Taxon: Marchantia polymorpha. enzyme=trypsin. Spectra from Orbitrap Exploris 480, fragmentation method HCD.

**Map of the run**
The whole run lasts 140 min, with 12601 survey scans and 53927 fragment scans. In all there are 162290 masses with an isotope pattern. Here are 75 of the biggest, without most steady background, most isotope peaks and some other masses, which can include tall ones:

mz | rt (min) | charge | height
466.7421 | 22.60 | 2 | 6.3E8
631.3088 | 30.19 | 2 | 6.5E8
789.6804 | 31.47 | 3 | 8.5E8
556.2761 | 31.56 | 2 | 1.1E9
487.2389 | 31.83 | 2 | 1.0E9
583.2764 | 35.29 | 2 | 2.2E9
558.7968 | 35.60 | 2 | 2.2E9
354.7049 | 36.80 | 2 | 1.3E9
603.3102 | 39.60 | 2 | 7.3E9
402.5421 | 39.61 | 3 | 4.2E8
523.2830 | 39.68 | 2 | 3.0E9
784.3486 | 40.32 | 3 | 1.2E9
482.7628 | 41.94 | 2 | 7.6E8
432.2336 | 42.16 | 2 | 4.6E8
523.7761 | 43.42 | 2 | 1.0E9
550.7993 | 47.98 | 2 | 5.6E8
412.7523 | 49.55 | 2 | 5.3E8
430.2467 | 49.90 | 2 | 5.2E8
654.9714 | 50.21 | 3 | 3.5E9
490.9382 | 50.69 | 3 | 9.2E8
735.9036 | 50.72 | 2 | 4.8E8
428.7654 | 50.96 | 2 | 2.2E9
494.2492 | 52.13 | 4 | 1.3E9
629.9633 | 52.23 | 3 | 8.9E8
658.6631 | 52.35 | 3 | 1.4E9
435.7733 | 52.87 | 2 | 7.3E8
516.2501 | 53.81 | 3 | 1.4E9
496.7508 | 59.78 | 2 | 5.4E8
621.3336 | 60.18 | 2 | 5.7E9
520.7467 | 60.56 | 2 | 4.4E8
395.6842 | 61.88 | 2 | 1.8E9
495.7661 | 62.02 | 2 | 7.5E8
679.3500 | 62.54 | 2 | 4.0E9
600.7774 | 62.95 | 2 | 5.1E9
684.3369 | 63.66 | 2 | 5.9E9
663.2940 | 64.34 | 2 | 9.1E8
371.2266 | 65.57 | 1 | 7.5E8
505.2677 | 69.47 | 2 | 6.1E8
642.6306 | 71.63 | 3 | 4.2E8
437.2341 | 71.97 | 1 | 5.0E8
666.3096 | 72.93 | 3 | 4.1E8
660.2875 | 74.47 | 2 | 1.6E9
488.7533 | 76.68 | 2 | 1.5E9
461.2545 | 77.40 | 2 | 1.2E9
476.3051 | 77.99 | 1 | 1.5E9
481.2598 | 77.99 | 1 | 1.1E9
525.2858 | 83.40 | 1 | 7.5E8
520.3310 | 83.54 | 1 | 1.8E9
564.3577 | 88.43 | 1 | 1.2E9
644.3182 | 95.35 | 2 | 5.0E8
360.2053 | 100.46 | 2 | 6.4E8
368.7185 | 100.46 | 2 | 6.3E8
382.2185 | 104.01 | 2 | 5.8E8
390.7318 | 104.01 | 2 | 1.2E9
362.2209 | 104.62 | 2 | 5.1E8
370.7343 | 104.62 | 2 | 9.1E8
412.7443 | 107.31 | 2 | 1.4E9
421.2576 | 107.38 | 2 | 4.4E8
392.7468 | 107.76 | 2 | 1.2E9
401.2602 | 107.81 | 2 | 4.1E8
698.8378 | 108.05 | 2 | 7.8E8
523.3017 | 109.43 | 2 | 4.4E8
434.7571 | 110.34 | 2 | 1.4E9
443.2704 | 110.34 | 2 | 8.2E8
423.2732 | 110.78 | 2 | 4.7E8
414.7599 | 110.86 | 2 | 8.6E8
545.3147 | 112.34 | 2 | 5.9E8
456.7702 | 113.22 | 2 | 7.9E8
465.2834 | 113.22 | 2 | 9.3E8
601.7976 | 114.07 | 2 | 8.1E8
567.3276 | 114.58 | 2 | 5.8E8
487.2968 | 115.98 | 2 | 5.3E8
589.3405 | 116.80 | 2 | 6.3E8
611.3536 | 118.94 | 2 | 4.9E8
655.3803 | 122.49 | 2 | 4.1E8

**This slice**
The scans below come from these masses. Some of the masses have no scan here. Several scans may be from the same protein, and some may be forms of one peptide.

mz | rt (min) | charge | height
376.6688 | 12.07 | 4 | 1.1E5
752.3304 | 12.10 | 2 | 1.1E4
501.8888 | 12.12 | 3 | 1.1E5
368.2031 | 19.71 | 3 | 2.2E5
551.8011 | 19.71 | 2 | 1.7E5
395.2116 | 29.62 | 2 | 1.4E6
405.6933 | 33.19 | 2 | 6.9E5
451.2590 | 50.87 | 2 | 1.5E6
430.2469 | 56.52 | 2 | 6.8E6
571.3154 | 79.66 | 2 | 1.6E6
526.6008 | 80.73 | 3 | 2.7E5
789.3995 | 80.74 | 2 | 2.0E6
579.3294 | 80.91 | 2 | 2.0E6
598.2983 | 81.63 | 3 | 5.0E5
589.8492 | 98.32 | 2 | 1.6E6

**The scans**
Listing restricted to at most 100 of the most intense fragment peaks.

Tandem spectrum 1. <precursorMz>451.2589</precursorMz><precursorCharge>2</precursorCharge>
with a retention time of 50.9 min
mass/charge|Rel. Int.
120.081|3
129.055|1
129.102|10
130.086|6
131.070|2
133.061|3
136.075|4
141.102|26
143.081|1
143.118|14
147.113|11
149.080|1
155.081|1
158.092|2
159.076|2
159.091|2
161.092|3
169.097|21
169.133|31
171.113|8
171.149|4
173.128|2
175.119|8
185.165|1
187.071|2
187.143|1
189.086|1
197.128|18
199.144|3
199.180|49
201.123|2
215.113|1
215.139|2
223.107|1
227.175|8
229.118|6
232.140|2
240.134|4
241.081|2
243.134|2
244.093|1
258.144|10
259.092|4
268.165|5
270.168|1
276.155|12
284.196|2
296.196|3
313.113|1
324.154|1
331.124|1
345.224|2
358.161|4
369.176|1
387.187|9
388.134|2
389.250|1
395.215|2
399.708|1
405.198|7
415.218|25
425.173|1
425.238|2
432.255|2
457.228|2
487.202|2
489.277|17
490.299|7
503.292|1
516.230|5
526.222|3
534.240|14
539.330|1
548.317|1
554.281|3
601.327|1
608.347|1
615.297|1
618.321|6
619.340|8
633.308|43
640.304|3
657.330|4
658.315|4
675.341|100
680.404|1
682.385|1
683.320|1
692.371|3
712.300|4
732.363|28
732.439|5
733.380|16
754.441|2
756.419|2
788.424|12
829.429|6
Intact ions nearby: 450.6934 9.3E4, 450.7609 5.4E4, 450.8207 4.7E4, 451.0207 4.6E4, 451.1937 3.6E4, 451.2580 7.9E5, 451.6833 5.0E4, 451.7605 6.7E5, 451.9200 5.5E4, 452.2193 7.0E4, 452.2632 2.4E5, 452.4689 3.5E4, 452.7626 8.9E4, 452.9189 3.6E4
Marked peaks: {"y1": 175.119, "y2": 232.140, "y3": 345.224, "y4": 432.255, "y5": 489.277, "y6": 618.321, "y7": 675.341, "y8": 788.424, "b2": 227.175, "b3": 284.196, "y1-NH3": 158.092, "y2-NH3": 215.113, "y7-H2O": 657.330, "y7-NH3": 658.315, "a2": 199.180, "int(GSL-H2O)": 240.134, "int(GEG)": 244.093, "int(GSL)": 258.144, "int(GEGS)": 331.124, "int(EGSL)": 387.187}
Hits: {"LIGEGSLGR": "secure"}
From: Protein kinase domain-containing protein (AXG93_3857s1210, A0A176W4E0)

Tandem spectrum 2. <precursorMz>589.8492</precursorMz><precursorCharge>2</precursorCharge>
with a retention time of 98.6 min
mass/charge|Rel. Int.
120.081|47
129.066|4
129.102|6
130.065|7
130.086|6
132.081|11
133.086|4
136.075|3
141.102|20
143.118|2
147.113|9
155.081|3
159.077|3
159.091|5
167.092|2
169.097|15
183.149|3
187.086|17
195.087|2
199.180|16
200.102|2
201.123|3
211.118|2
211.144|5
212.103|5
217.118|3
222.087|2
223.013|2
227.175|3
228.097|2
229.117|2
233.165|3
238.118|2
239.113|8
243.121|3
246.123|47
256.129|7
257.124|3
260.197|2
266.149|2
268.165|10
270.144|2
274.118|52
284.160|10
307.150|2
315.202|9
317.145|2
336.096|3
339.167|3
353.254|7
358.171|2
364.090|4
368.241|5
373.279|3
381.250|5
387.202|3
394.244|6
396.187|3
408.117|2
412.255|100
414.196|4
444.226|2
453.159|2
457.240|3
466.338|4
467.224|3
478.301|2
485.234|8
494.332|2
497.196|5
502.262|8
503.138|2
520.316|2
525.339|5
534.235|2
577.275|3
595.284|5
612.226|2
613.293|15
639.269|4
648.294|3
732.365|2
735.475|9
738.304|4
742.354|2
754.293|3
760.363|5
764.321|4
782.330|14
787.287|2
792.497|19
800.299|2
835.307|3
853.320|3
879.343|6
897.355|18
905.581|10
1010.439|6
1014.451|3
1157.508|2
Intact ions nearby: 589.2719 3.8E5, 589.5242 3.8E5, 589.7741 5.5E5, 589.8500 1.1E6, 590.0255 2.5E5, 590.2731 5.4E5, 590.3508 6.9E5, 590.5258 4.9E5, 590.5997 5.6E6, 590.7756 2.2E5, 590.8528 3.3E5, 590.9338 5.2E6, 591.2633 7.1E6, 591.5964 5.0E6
Marked peaks: {"y1": 147.113, "y3": 315.202, "y4": 412.255, "y5": 525.339, "y7": 735.475, "y7(2+)": 368.241, "y8": 792.497, "y9": 905.581, "b2": 274.118, "b3": 387.202, "b4": 444.226, "y1-H2O": 129.102, "y1-NH3": 130.086, "y2-NH3": 201.123, "y4-H2O": 394.244, "a2": 246.123, "int(PPA)": 266.149, "int(LGP)": 268.165, "int(LGPL)": 381.250, "immonium W": 159.091}
Hits: {"SWLGPLIPPAK": "secure"}
From: Protein kinase domain-containing protein (AXG93_3857s1210, A0A176W4E0)

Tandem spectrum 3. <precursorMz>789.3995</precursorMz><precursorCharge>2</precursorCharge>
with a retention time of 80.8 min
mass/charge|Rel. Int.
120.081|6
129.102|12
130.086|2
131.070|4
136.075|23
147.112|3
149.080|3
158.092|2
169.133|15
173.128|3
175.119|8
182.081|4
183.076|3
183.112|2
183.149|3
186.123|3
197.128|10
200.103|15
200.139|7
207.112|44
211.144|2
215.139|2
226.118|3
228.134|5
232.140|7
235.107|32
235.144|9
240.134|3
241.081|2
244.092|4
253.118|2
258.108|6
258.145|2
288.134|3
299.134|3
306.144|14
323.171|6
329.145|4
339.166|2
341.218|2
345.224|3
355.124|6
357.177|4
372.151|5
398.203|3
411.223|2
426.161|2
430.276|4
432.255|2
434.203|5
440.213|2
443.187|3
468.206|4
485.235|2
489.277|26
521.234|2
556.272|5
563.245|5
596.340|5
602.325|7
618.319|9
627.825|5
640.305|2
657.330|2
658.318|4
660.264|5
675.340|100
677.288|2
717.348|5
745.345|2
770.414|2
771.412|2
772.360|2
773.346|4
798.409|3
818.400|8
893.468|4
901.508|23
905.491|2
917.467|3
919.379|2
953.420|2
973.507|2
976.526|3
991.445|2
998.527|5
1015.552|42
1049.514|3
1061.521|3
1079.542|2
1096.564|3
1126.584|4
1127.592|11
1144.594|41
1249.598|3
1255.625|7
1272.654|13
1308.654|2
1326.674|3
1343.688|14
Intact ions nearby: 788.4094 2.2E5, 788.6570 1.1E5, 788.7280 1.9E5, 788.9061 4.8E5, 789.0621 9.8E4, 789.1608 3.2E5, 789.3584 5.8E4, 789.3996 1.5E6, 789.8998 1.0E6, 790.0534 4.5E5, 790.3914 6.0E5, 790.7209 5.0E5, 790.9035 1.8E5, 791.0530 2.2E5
Against scan 1, the neutral mass is about 676.28 Da heavier. The peaks in common include scan 1's y1, y2, y3, y4, y5, y6 and y7.
Marked peaks: {"y1": 175.119, "y2": 232.140, "y3": 345.224, "y4": 432.255, "y5": 489.277, "y6": 618.319, "y7": 675.340, "y9": 901.508, "y10": 1015.552, "y11": 1144.594, "y12": 1272.654, "y13": 1343.688, "b2": 235.107, "b3": 306.144, "b4": 434.203, "b5": 563.245, "b6": 677.288, "y1-NH3": 158.092, "y7-H2O": 657.330, "y7-NH3": 658.318, "y8-H2O": 770.414, "y10-NH3": 998.527, "y11-H2O": 1126.584, "y12-NH3": 1255.625, "y12-H2O(2+)": 627.825, "y13-NH3": 1326.674, "b3-H2O": 288.134, "b6-NH3": 660.264, "b7-H2O": 772.360, "b7-NH3": 773.346, "a2": 207.112, "int(AQ)": 200.103, "int(NL-CO)": 200.139, "int(NL)": 228.134, "int(GSL-H2O)": 240.134, "int(EN)": 244.092, "int(QE)": 258.108, "int(GSL)": 258.145, "int(AQE)": 329.145, "int(ENL-H2O)": 339.166, "int(NLI)": 341.218, "int(ENL)": 357.177, "int(QEN)": 372.151, "int(AQEN)": 443.187, "int(QENL)": 485.235, "immonium F": 120.081, "y8-H2O M+1": 771.412}
Hits: {"SFAQENLIGEGSLGR": "secure"}
From: Protein kinase domain-containing protein (AXG93_3857s1210, A0A176W4E0)

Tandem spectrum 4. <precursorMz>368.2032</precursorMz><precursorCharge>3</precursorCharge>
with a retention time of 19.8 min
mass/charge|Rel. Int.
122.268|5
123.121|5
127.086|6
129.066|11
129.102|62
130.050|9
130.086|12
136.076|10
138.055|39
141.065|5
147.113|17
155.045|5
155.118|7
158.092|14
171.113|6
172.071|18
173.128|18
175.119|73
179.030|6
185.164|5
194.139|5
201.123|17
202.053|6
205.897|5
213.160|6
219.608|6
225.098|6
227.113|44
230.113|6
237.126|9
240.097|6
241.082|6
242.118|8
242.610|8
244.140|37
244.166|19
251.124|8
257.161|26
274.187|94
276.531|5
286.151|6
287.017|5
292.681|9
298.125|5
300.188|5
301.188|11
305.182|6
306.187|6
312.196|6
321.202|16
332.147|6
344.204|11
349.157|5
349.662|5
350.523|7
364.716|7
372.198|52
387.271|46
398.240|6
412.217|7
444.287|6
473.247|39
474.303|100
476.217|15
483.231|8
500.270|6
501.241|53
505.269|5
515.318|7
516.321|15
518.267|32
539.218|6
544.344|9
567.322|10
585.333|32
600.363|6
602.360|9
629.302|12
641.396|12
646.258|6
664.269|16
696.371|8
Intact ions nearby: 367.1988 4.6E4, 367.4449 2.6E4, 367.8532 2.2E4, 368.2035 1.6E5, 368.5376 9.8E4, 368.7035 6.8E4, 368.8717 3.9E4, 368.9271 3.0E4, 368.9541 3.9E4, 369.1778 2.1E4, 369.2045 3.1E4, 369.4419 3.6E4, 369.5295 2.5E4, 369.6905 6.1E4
Marked peaks: {"y1": 175.119, "y2": 274.187, "y3": 387.271, "y3(2+)": 194.139, "y4": 474.303, "y5": 602.360, "b2": 244.140, "b3": 372.198, "b4": 501.241, "b4(2+)": 251.124, "b5": 629.302, "y1-NH3": 158.092, "y2-NH3": 257.161, "y5-NH3": 585.333, "y5-H2O(2+)": 292.681, "b2-NH3": 227.113, "b4-H2O": 483.231, "b4-H2O(2+)": 242.118, "b4-NH3(2+)": 242.610, "b6-H2O(2+)": 349.662, "a3": 344.204, "a4": 473.247, "int(SL-CO)": 173.128, "int(LV-CO)": 185.164, "int(SL)": 201.123, "int(LV)": 213.160}
Hits: {"SRQEQSLVR": "secure"}
From: Protein kinase domain-containing protein (AXG93_3857s1210, A0A176W4E0)

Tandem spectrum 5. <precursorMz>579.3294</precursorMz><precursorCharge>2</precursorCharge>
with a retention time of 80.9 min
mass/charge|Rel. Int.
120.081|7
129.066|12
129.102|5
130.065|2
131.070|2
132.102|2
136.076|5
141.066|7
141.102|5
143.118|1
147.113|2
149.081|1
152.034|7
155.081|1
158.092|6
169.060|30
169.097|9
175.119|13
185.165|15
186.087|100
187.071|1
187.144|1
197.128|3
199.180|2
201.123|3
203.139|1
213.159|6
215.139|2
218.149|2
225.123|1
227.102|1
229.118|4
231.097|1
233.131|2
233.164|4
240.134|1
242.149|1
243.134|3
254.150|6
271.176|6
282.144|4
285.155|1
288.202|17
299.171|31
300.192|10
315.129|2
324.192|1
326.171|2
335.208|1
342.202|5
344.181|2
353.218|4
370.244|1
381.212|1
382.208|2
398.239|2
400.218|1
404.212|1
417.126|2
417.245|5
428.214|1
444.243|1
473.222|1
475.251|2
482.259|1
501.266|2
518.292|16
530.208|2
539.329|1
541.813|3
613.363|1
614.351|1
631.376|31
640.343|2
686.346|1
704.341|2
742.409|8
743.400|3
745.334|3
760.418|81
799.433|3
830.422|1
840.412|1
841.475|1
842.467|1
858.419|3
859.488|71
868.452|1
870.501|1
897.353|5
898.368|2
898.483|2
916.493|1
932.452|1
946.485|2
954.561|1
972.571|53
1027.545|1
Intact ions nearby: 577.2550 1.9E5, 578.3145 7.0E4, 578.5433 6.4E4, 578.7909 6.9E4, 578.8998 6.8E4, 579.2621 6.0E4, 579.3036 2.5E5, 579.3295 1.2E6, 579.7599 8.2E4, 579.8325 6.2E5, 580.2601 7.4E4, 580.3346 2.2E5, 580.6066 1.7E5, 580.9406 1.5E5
Marked peaks: {"y1": 175.119, "y2": 288.202, "y3": 417.245, "y4": 518.292, "y5": 631.376, "y6": 760.418, "y7": 859.488, "y8": 972.571, "b2": 186.087, "b3": 299.171, "b4": 398.239, "y3-NH3": 400.218, "y4-NH3": 501.266, "y5-H2O": 613.363, "y5-NH3": 614.351, "y6-H2O": 742.409, "y7-H2O": 841.475, "y7-NH3": 842.467, "y8-H2O": 954.561, "y9-H2O(2+)": 541.813, "b2-NH3": 169.060, "b3-NH3": 282.144, "b4-NH3": 381.212, "a2": 158.092, "a3": 271.176, "a4": 370.244, "int(LV-CO)": 185.165, "int(LT-CO)": 187.144, "int(LT-H2O)": 197.128, "int(VE-CO)": 201.123, "int(LV)": 213.159, "int(LT)": 215.139, "int(EL-H2O)": 225.123, "int(VE)": 229.118, "int(TE)": 231.097, "int(QL)": 242.149, "int(EL)": 243.134, "int(LVE-H2O)": 324.192, "int(ELT-H2O)": 326.171, "int(LVE)": 342.202, "int(ELT)": 344.181, "int(ELTE)": 473.222}
Hits: {"GQLVELTELR": "secure"}
From: Protein kinase domain-containing protein (AXG93_3857s1210, A0A176W4E0)

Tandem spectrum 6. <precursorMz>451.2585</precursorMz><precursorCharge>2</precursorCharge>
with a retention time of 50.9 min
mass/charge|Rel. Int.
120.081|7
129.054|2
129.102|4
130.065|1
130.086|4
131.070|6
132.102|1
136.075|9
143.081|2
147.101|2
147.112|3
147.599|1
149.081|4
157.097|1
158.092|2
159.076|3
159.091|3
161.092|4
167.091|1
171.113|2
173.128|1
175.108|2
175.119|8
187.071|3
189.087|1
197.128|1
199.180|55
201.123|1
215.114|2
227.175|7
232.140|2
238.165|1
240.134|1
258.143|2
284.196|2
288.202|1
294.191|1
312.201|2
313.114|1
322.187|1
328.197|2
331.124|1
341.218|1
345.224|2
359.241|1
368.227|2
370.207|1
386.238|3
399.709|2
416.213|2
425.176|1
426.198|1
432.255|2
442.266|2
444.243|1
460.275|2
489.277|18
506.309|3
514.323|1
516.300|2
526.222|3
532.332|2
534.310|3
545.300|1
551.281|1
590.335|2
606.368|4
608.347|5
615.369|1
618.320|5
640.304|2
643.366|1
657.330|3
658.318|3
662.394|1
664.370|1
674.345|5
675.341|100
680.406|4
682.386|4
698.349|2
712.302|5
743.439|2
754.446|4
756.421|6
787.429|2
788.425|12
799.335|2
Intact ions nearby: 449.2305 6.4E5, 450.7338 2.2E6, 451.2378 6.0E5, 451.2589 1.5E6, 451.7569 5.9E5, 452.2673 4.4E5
Same precursor as scan 1 and at about the same time. Shared peaks include scan 1's y1, y2, y3, y4, y5, y6, y7 and y8.
Marked peaks: {"y1": 175.119, "y2": 232.140, "y3": 345.224, "y4": 432.255, "y5": 489.277, "y6": 618.320, "y7": 675.341, "y8": 788.425, "b2": 227.175, "b3": 284.196, "y1-NH3": 158.092, "y2-NH3": 215.114, "y3-NH3": 328.197, "y7-H2O": 657.330, "y7-NH3": 658.318, "a2": 199.180, "int(GE-CO)": 159.076, "int(IG)": 171.113, "int(SL-CO)": 173.128, "int(GE)": 187.071, "int(SL)": 201.123, "int(GSL-H2O)": 240.134, "int(GSL)": 258.143, "int(GEGS)": 331.124}
Hits: {"LIGEGSLGR": "secure"}
From: Protein kinase domain-containing protein (AXG93_3857s1210, A0A176W4E0)

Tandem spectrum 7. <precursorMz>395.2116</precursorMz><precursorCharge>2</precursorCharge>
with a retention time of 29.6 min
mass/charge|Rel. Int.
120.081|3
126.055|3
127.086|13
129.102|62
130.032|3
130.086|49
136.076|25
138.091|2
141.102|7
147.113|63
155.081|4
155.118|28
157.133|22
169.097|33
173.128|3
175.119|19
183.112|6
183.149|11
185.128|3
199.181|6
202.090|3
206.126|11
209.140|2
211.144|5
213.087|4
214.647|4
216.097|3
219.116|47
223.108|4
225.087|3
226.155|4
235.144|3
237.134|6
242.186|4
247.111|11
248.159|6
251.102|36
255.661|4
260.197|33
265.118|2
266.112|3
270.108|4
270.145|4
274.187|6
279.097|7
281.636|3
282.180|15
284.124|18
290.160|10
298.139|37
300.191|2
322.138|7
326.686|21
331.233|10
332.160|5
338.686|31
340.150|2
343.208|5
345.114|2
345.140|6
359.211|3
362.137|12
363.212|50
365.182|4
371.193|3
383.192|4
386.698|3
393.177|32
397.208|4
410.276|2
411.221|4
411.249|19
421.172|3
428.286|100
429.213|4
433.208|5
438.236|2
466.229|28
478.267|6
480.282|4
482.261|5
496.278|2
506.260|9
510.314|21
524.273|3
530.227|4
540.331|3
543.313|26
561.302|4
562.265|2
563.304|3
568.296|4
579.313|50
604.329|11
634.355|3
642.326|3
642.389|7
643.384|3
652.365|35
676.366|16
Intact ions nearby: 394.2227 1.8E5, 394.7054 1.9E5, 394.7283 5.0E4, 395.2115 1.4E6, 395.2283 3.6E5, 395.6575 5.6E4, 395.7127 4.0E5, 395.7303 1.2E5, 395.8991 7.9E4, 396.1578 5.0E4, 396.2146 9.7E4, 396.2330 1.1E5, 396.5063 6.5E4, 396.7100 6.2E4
Marked peaks: {"y1": 147.113, "y2": 260.197, "y3": 331.233, "y4": 428.286, "y4(2+)": 214.647, "y5": 543.313, "b2": 247.111, "b3": 362.137, "b5": 530.227, "y1-H2O": 129.102, "y1-NH3": 130.086, "y2-H2O": 242.186, "y4-H2O": 410.276, "b2-CH4SO": 183.112, "b3-CH4SO": 298.139, "b5-CH4SO": 466.229, "b6-CH4SO": 579.313, "a2": 219.116, "precursor-CH4SO(2+)": 363.212, "precursor-NH3(2+)": 386.698, "int(PAL)": 282.180, "int(DPA)": 284.124, "int(VDPA)": 383.192, "int(DPAL)": 397.208}
Hits: {"M(ox)VDPALK": "secure"}
From: Protein kinase domain-containing protein (AXG93_3857s1210, A0A176W4E0)

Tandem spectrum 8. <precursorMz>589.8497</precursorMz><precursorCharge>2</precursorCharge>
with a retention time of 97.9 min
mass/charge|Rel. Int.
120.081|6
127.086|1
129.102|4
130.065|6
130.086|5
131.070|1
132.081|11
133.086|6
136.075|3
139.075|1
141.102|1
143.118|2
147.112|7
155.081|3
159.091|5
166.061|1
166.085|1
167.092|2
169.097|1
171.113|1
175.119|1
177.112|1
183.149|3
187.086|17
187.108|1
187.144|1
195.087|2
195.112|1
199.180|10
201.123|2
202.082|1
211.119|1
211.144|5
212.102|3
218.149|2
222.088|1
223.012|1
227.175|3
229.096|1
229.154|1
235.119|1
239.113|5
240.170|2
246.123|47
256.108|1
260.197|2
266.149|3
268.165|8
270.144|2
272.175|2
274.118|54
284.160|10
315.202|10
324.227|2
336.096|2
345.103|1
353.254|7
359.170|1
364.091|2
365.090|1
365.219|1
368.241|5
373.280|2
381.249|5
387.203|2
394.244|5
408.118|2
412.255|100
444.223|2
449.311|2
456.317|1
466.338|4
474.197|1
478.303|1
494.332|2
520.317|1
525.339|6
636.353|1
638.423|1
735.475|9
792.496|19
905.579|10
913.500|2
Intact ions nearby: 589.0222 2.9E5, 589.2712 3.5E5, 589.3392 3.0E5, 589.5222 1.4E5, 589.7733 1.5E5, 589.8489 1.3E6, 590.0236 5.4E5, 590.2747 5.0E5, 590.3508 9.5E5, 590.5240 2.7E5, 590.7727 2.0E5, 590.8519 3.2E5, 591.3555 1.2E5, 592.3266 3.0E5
The same precursor as scan 2. The peaks in common include that scan's y1, y3, y4, y5, y7, y7(2+), y8 and y9.
Marked peaks: {"y1": 147.112, "y2": 218.149, "y3": 315.202, "y4": 412.255, "y5": 525.339, "y6": 638.423, "y7": 735.475, "y7(2+)": 368.241, "y8": 792.496, "y9": 905.579, "b2": 274.118, "b3": 387.203, "b4": 444.223, "y1-H2O": 129.102, "y1-NH3": 130.086, "y2-NH3": 201.123, "y4-H2O": 394.244, "b2-H2O": 256.108, "b6-H2O": 636.353, "a2": 246.123, "int(GP-CO)": 127.086, "int(PA-CO)": 141.102, "int(LG-CO)": 143.118, "int(GP)": 155.081, "int(PA)": 169.097, "int(LG)": 171.113, "int(PL-CO)": 183.149, "int(PP)": 195.112, "int(LI-CO)": 199.180, "int(PL)": 211.144, "int(LI)": 227.175, "int(PPA)": 266.149, "int(LGP)": 268.165, "int(PLI)": 324.227, "int(LGPL)": 381.249, "immonium W": 159.091}
Hits: {"SWLGPLIPPAK": "secure"}
From: Protein kinase domain-containing protein (AXG93_3857s1210, A0A176W4E0)

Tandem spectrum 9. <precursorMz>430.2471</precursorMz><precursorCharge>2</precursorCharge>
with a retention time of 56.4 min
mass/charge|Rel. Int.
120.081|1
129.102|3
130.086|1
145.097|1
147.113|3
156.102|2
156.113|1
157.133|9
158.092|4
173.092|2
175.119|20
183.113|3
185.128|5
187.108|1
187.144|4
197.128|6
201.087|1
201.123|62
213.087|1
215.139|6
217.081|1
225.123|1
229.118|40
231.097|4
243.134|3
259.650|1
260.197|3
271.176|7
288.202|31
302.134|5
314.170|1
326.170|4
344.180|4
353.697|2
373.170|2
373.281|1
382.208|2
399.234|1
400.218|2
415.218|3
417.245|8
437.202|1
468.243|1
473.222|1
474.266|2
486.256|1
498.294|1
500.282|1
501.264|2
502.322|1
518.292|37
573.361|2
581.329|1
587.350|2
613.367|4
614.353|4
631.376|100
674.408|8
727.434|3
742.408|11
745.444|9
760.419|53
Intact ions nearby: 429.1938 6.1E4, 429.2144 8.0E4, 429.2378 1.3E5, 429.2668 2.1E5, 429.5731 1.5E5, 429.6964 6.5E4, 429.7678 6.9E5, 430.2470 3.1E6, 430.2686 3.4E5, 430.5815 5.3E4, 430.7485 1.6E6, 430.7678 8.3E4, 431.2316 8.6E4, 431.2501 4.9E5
Against scan 5, this peptide measures about 298.16 Da lighter. Recurring here: that scan's y1, y2, y3, y4, y5 and y6.
Marked peaks: {"y1": 175.119, "y2": 288.202, "y3": 417.245, "y4": 518.292, "y4(2+)": 259.650, "y5": 631.376, "y6": 760.419, "b2": 229.118, "y1-NH3": 158.092, "y2-NH3": 271.176, "y3-H2O": 399.234, "y3-NH3": 400.218, "y4-H2O": 500.282, "y4-NH3": 501.264, "y5-H2O": 613.367, "y5-NH3": 614.353, "y6-H2O": 742.408, "a2": 201.123, "int(LT-CO)": 187.144, "int(LT-H2O)": 197.128, "int(TE-H2O)": 213.087, "int(LT)": 215.139, "int(EL-H2O)": 225.123, "int(TE)": 231.097, "int(EL)": 243.134, "int(ELT-H2O)": 326.170, "int(ELT)": 344.180, "int(ELTE)": 473.222}
Hits: {"VELTELR": "secure"}
From: Protein kinase domain-containing protein (AXG93_3857s1210, A0A176W4E0)

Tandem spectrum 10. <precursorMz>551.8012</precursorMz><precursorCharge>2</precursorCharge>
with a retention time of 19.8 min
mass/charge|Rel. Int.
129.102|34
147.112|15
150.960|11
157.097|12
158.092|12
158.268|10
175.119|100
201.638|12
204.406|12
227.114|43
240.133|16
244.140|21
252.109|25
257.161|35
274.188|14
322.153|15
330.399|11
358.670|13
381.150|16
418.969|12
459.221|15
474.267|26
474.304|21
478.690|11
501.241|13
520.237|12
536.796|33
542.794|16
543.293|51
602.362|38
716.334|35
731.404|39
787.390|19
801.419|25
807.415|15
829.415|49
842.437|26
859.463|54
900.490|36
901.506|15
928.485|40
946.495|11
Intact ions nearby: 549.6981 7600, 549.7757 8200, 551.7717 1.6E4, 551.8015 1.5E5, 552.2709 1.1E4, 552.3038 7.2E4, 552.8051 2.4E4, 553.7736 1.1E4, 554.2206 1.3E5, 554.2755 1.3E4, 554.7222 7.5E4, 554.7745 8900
Same neutral mass as scan 4, at another charge and at about the same time. Shared peaks include scan 4's b2, b4, y1, y2, y4 and y5.
Marked peaks: {"y1": 175.119, "y2": 274.188, "y4": 474.304, "y5": 602.362, "y6": 731.404, "y7": 859.463, "b2": 244.140, "b4": 501.241, "b6": 716.334, "b6(2+)": 358.670, "b7": 829.415, "b8": 928.485, "y1-NH3": 158.092, "y2-NH3": 257.161, "y7-NH3": 842.437, "b2-NH3": 227.114, "a7": 801.419, "a8": 900.490, "precursor-H2O(2+)": 542.794, "precursor-NH3(2+)": 543.293}
Hits: {"SRQEQSLVR": "secure"}
From: Protein kinase domain-containing protein (AXG93_3857s1210, A0A176W4E0)

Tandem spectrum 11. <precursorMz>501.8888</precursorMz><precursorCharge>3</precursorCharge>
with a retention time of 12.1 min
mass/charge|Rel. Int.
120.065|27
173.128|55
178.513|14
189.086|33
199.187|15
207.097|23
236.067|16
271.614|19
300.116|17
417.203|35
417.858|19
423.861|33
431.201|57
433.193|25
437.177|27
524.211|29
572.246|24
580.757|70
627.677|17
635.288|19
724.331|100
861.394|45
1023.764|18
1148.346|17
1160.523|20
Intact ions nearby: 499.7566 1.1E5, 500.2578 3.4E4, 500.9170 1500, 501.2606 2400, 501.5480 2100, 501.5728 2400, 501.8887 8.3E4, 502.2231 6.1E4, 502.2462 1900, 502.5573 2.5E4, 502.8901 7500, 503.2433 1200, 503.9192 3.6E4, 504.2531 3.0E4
Marked peaks: {"y1": 120.065, "y2": 207.097, "b6": 724.331, "b7": 861.394, "b7(2+)": 431.201, "b10(2+)": 580.757, "y2-H2O": 189.086, "b10-NH3(2+)": 572.246, "a2": 173.128, "int(PSD)": 300.116, "int(DHPS)": 437.177, "int(PSDHS)": 524.211}
Hits: {"SLDRHDHPSDHST": "probable"}
From: Protein kinase domain-containing protein (AXG93_3857s1210, A0A176W4E0)

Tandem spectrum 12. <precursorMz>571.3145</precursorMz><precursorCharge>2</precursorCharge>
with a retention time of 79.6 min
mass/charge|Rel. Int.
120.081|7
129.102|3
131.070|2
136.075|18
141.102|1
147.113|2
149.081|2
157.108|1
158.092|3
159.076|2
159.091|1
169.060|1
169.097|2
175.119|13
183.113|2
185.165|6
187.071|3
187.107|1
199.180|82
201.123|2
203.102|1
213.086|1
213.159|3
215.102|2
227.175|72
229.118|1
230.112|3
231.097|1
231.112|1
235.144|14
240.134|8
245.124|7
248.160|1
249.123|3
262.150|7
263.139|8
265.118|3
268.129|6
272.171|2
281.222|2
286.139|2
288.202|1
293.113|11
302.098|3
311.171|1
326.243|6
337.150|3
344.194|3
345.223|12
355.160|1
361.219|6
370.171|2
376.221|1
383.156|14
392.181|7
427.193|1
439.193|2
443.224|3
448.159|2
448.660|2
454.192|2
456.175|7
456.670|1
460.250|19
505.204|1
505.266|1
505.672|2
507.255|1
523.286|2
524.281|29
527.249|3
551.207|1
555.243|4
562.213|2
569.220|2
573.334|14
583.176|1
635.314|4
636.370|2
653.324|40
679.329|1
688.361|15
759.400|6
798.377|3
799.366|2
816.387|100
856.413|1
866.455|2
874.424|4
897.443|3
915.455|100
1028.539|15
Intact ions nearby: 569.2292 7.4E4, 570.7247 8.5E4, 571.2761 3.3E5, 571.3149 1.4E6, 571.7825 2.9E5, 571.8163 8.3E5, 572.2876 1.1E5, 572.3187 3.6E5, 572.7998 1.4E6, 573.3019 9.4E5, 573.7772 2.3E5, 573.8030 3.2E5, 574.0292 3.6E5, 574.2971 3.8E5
Marked peaks: {"y1": 175.119, "y2": 262.150, "y3": 361.219, "y4": 524.281, "y5": 653.324, "y6": 816.387, "y7": 915.455, "y8": 1028.539, "b2": 227.175, "b3": 326.243, "y1-H2O": 157.108, "y1-NH3": 158.092, "y2-NH3": 245.124, "y3-NH3": 344.194, "y4-NH3": 507.255, "y5-H2O": 635.314, "y6-H2O": 798.377, "y6-NH3": 799.366, "y7-H2O": 897.443, "a2": 199.180, "int(VS-H2O)": 169.097, "int(LV-CO)": 185.165, "int(VS)": 187.107, "int(LV)": 213.159, "int(VY-CO)": 235.144, "int(VY)": 263.139, "int(YE-CO)": 265.118, "int(YE)": 293.113, "int(VYE)": 392.181, "int(YEY)": 456.175, "int(LVYE)": 505.266, "int(VYEY)": 555.243, "immonium Y": 136.075}
Hits: {"LLVYEYVSR": "secure"}
From: Protein kinase domain-containing protein (AXG93_3857s1210, A0A176W4E0)
Probably co-isolated: EFTEIFQTK, charge 2, m/z 571.79; its peaks: y1 147.113, y2 248.160, y3 376.221, y4 523.286, y5 636.370, y7 866.455

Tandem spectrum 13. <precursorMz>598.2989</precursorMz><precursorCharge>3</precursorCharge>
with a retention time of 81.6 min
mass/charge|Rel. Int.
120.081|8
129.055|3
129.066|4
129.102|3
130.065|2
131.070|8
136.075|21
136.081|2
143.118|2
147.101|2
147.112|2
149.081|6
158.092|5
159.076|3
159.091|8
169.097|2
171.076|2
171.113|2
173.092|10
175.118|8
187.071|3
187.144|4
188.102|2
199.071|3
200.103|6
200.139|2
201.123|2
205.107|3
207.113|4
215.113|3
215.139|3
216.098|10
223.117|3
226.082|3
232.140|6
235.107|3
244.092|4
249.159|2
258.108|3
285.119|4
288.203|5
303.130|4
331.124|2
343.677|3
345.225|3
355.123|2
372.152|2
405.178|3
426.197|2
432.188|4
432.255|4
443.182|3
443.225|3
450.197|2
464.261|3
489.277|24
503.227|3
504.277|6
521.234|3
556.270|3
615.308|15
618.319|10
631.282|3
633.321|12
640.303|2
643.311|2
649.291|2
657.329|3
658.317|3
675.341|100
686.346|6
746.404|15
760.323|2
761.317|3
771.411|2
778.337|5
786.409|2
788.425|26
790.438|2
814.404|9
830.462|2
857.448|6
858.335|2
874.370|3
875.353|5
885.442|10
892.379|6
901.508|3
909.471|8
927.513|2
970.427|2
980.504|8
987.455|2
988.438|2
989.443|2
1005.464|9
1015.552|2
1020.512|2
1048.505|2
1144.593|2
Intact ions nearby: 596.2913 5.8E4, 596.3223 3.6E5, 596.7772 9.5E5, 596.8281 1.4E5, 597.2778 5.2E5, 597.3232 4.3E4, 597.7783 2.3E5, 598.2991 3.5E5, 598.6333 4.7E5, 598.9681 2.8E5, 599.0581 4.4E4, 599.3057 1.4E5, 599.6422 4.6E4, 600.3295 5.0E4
Relative to scan 3, this peptide measures about 215.09 Da heavier. The peaks in common include that scan's y3, y4, y5, y6, y7, y9, y10 and y11. Moved by the same mass: scan 3's b2 to 450.197 (b4 here), b3 to 521.234 (b5 here), b4 to 649.291 (b6 here), b5 to 778.337 (b7 here), b6 to 892.379 (b8 here).
Marked peaks: {"y1": 175.118, "y2": 232.140, "y3": 345.225, "y4": 432.255, "y5": 489.277, "y6": 618.319, "y7": 675.341, "y8": 788.425, "y9": 901.508, "y10": 1015.552, "y11": 1144.593, "b2": 216.098, "b3": 303.130, "b4": 450.197, "b5": 521.234, "b6": 649.291, "b7": 778.337, "b8": 892.379, "b9": 1005.464, "y1-NH3": 158.092, "y2-NH3": 215.113, "y7-H2O": 657.329, "y7-NH3": 658.317, "b2-NH3": 199.071, "b3-H2O": 285.119, "b4-H2O": 432.188, "b5-H2O": 503.227, "b6-H2O": 631.282, "b7-H2O": 760.323, "b8-H2O": 874.370, "b8-NH3": 875.353, "b9-H2O": 987.455, "b9-NH3": 988.438, "a2": 188.102, "int(IG-CO)": 143.118, "int(GE-CO)": 159.076, "int(IG)": 171.113, "int(GE)": 187.071, "int(AQ)": 200.103, "int(SL)": 201.123, "int(SF-CO)": 207.113, "int(EN-H2O)": 226.082, "int(SF)": 235.107, "int(EN)": 244.092, "int(QE)": 258.108, "int(GEGS)": 331.124, "int(QEN)": 372.152, "immonium F": 120.081, "b9-NH3 M+1": 989.443}
Hits: {"TNSFAQENLIGEGSLGR": "secure"}
From: Protein kinase domain-containing protein (AXG93_3857s1210, A0A176W4E0)

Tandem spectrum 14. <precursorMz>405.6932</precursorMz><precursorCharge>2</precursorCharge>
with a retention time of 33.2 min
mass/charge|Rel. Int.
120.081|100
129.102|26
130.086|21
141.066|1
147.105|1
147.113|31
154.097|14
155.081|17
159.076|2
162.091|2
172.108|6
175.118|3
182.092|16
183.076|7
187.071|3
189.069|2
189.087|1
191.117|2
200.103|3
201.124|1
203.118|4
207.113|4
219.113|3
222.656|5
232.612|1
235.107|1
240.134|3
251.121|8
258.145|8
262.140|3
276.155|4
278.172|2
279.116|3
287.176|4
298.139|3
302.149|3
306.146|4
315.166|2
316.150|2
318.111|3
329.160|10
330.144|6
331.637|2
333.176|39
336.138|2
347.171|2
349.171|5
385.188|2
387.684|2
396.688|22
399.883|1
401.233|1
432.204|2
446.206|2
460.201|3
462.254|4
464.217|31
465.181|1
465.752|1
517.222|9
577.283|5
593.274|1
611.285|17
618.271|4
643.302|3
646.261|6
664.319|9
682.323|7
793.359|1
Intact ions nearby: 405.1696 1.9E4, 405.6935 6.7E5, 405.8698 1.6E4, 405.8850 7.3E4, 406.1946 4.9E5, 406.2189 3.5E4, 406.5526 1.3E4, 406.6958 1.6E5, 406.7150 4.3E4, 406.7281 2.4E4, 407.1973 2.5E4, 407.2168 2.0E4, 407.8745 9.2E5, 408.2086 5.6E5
Marked peaks: {"y1": 147.113, "y2": 276.155, "y3": 333.176, "y4": 464.217, "y4(2+)": 232.612, "y5": 611.285, "y5(2+)": 306.146, "y6": 682.323, "b2": 200.103, "b3": 347.171, "y1-H2O": 129.102, "y1-NH3": 130.086, "y2-H2O": 258.145, "y3-H2O": 315.166, "y3-NH3": 316.150, "y4-H2O": 446.206, "y5-H2O": 593.274, "b2-H2O": 182.092, "b2-NH3": 183.076, "b3-H2O": 329.160, "b3-NH3": 330.144, "b4-H2O": 460.201, "b5-H2O": 517.222, "b6-H2O": 646.261, "a2": 172.108, "precursor-H2O(2+)": 396.688, "int(GE-CO)": 159.076, "int(GE)": 187.071, "int(MG)": 189.069, "int(AF-CO)": 191.117, "int(AF)": 219.113, "int(FM-CO)": 251.121, "int(FM)": 279.116, "int(MGE)": 318.111, "int(FMG)": 336.138, "int(FMGE)": 465.181, "immonium F": 120.081}
Hits: {"QAFMGEK": "secure"}
From: Protein kinase domain-containing protein (AXG93_3857s1210, A0A176W4E0)

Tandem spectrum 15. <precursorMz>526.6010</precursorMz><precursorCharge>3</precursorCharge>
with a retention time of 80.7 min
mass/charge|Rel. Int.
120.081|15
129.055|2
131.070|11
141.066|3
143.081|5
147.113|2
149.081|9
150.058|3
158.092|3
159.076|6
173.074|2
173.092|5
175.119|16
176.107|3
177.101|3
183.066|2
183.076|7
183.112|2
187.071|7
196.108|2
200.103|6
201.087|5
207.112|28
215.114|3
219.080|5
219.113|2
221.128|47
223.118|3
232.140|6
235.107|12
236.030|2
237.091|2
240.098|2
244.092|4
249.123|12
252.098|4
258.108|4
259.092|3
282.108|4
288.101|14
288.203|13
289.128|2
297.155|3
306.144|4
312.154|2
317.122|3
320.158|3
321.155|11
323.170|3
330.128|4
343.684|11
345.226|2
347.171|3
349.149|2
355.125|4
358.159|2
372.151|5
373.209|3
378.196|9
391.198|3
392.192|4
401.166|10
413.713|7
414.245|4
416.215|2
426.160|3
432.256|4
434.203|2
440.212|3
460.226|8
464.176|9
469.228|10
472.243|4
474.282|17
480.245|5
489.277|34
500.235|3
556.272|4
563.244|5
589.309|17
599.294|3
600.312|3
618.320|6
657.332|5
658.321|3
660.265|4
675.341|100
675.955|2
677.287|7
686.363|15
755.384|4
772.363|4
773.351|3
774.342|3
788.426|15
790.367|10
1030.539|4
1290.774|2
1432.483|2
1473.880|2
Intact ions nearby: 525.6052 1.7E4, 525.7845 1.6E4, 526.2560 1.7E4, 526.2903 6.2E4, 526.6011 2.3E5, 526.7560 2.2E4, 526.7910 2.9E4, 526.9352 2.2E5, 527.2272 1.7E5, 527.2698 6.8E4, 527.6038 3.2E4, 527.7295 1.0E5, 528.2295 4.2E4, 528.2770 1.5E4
The same neutral mass as scan 3, at another charge and at about the same time. The peaks in common include that scan's b6, y1, y2, y3, y4, y5, y6 and y7.
Marked peaks: {"y1": 175.119, "y2": 232.140, "y3": 345.226, "y4": 432.256, "y5": 489.277, "y6": 618.320, "y7": 675.341, "y8": 788.426, "b2": 235.107, "b3": 306.144, "b4": 434.203, "b5": 563.244, "b6": 677.287, "b7": 790.367, "y1-NH3": 158.092, "y2-NH3": 215.114, "y4-H2O": 414.245, "y6-H2O": 600.312, "y7-H2O": 657.332, "b6-NH3": 660.265, "b7-H2O": 772.363, "b7-NH3": 773.351, "a2": 207.112, "int(GE-CO)": 159.076, "int(GE)": 187.071, "int(AQ)": 200.103, "int(FA)": 219.113, "int(QE-H2O)": 240.098, "int(EN)": 244.092, "int(QE)": 258.108, "int(FAQ)": 347.171, "int(QEN)": 372.151, "immonium F": 120.081}
Hits: {"SFAQENLIGEGSLGR": "secure"}
From: Protein kinase domain-containing protein (AXG93_3857s1210, A0A176W4E0)

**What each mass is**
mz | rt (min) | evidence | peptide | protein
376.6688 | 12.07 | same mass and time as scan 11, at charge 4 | SLDRHDHPSDHST | Protein kinase domain-containing protein (A0A176W4E0)
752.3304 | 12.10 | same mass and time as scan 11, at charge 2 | SLDRHDHPSDHST | Protein kinase domain-containing protein (A0A176W4E0)
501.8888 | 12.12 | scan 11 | SLDRHDHPSDHST | Protein kinase domain-containing protein (A0A176W4E0)
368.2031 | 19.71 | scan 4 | SRQEQSLVR | Protein kinase domain-containing protein (A0A176W4E0)
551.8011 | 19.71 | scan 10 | SRQEQSLVR | Protein kinase domain-containing protein (A0A176W4E0)
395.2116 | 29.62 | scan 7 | M(ox)VDPALK | Protein kinase domain-containing protein (A0A176W4E0)
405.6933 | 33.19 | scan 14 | QAFMGEK | Protein kinase domain-containing protein (A0A176W4E0)
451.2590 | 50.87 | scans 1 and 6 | LIGEGSLGR | Protein kinase domain-containing protein (A0A176W4E0)
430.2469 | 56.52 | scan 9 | VELTELR | Protein kinase domain-containing protein (A0A176W4E0)
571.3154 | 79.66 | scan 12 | LLVYEYVSR | Protein kinase domain-containing protein (A0A176W4E0)
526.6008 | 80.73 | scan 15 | SFAQENLIGEGSLGR | Protein kinase domain-containing protein (A0A176W4E0)
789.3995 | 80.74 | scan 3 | SFAQENLIGEGSLGR | Protein kinase domain-containing protein (A0A176W4E0)
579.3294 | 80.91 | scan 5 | GQLVELTELR | Protein kinase domain-containing protein (A0A176W4E0)
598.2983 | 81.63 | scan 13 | TNSFAQENLIGEGSLGR | Protein kinase domain-containing protein (A0A176W4E0)
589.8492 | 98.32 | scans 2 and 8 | SWLGPLIPPAK | Protein kinase domain-containing protein (A0A176W4E0)

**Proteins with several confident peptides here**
- Scans 1, 2, 3, 4, 5, 6, 7, 8, 9, 10, 11, 12, 13, 14 and 15: 11 peptides of Protein kinase domain-containing protein (AXG93_3857s1210, A0A176W4E0). These scans cover residues 605-614, 777-787, 801-807, 866-882, 941-949, 1079-1087, 1102-1108 and 1168-1180 of its 1180 residues.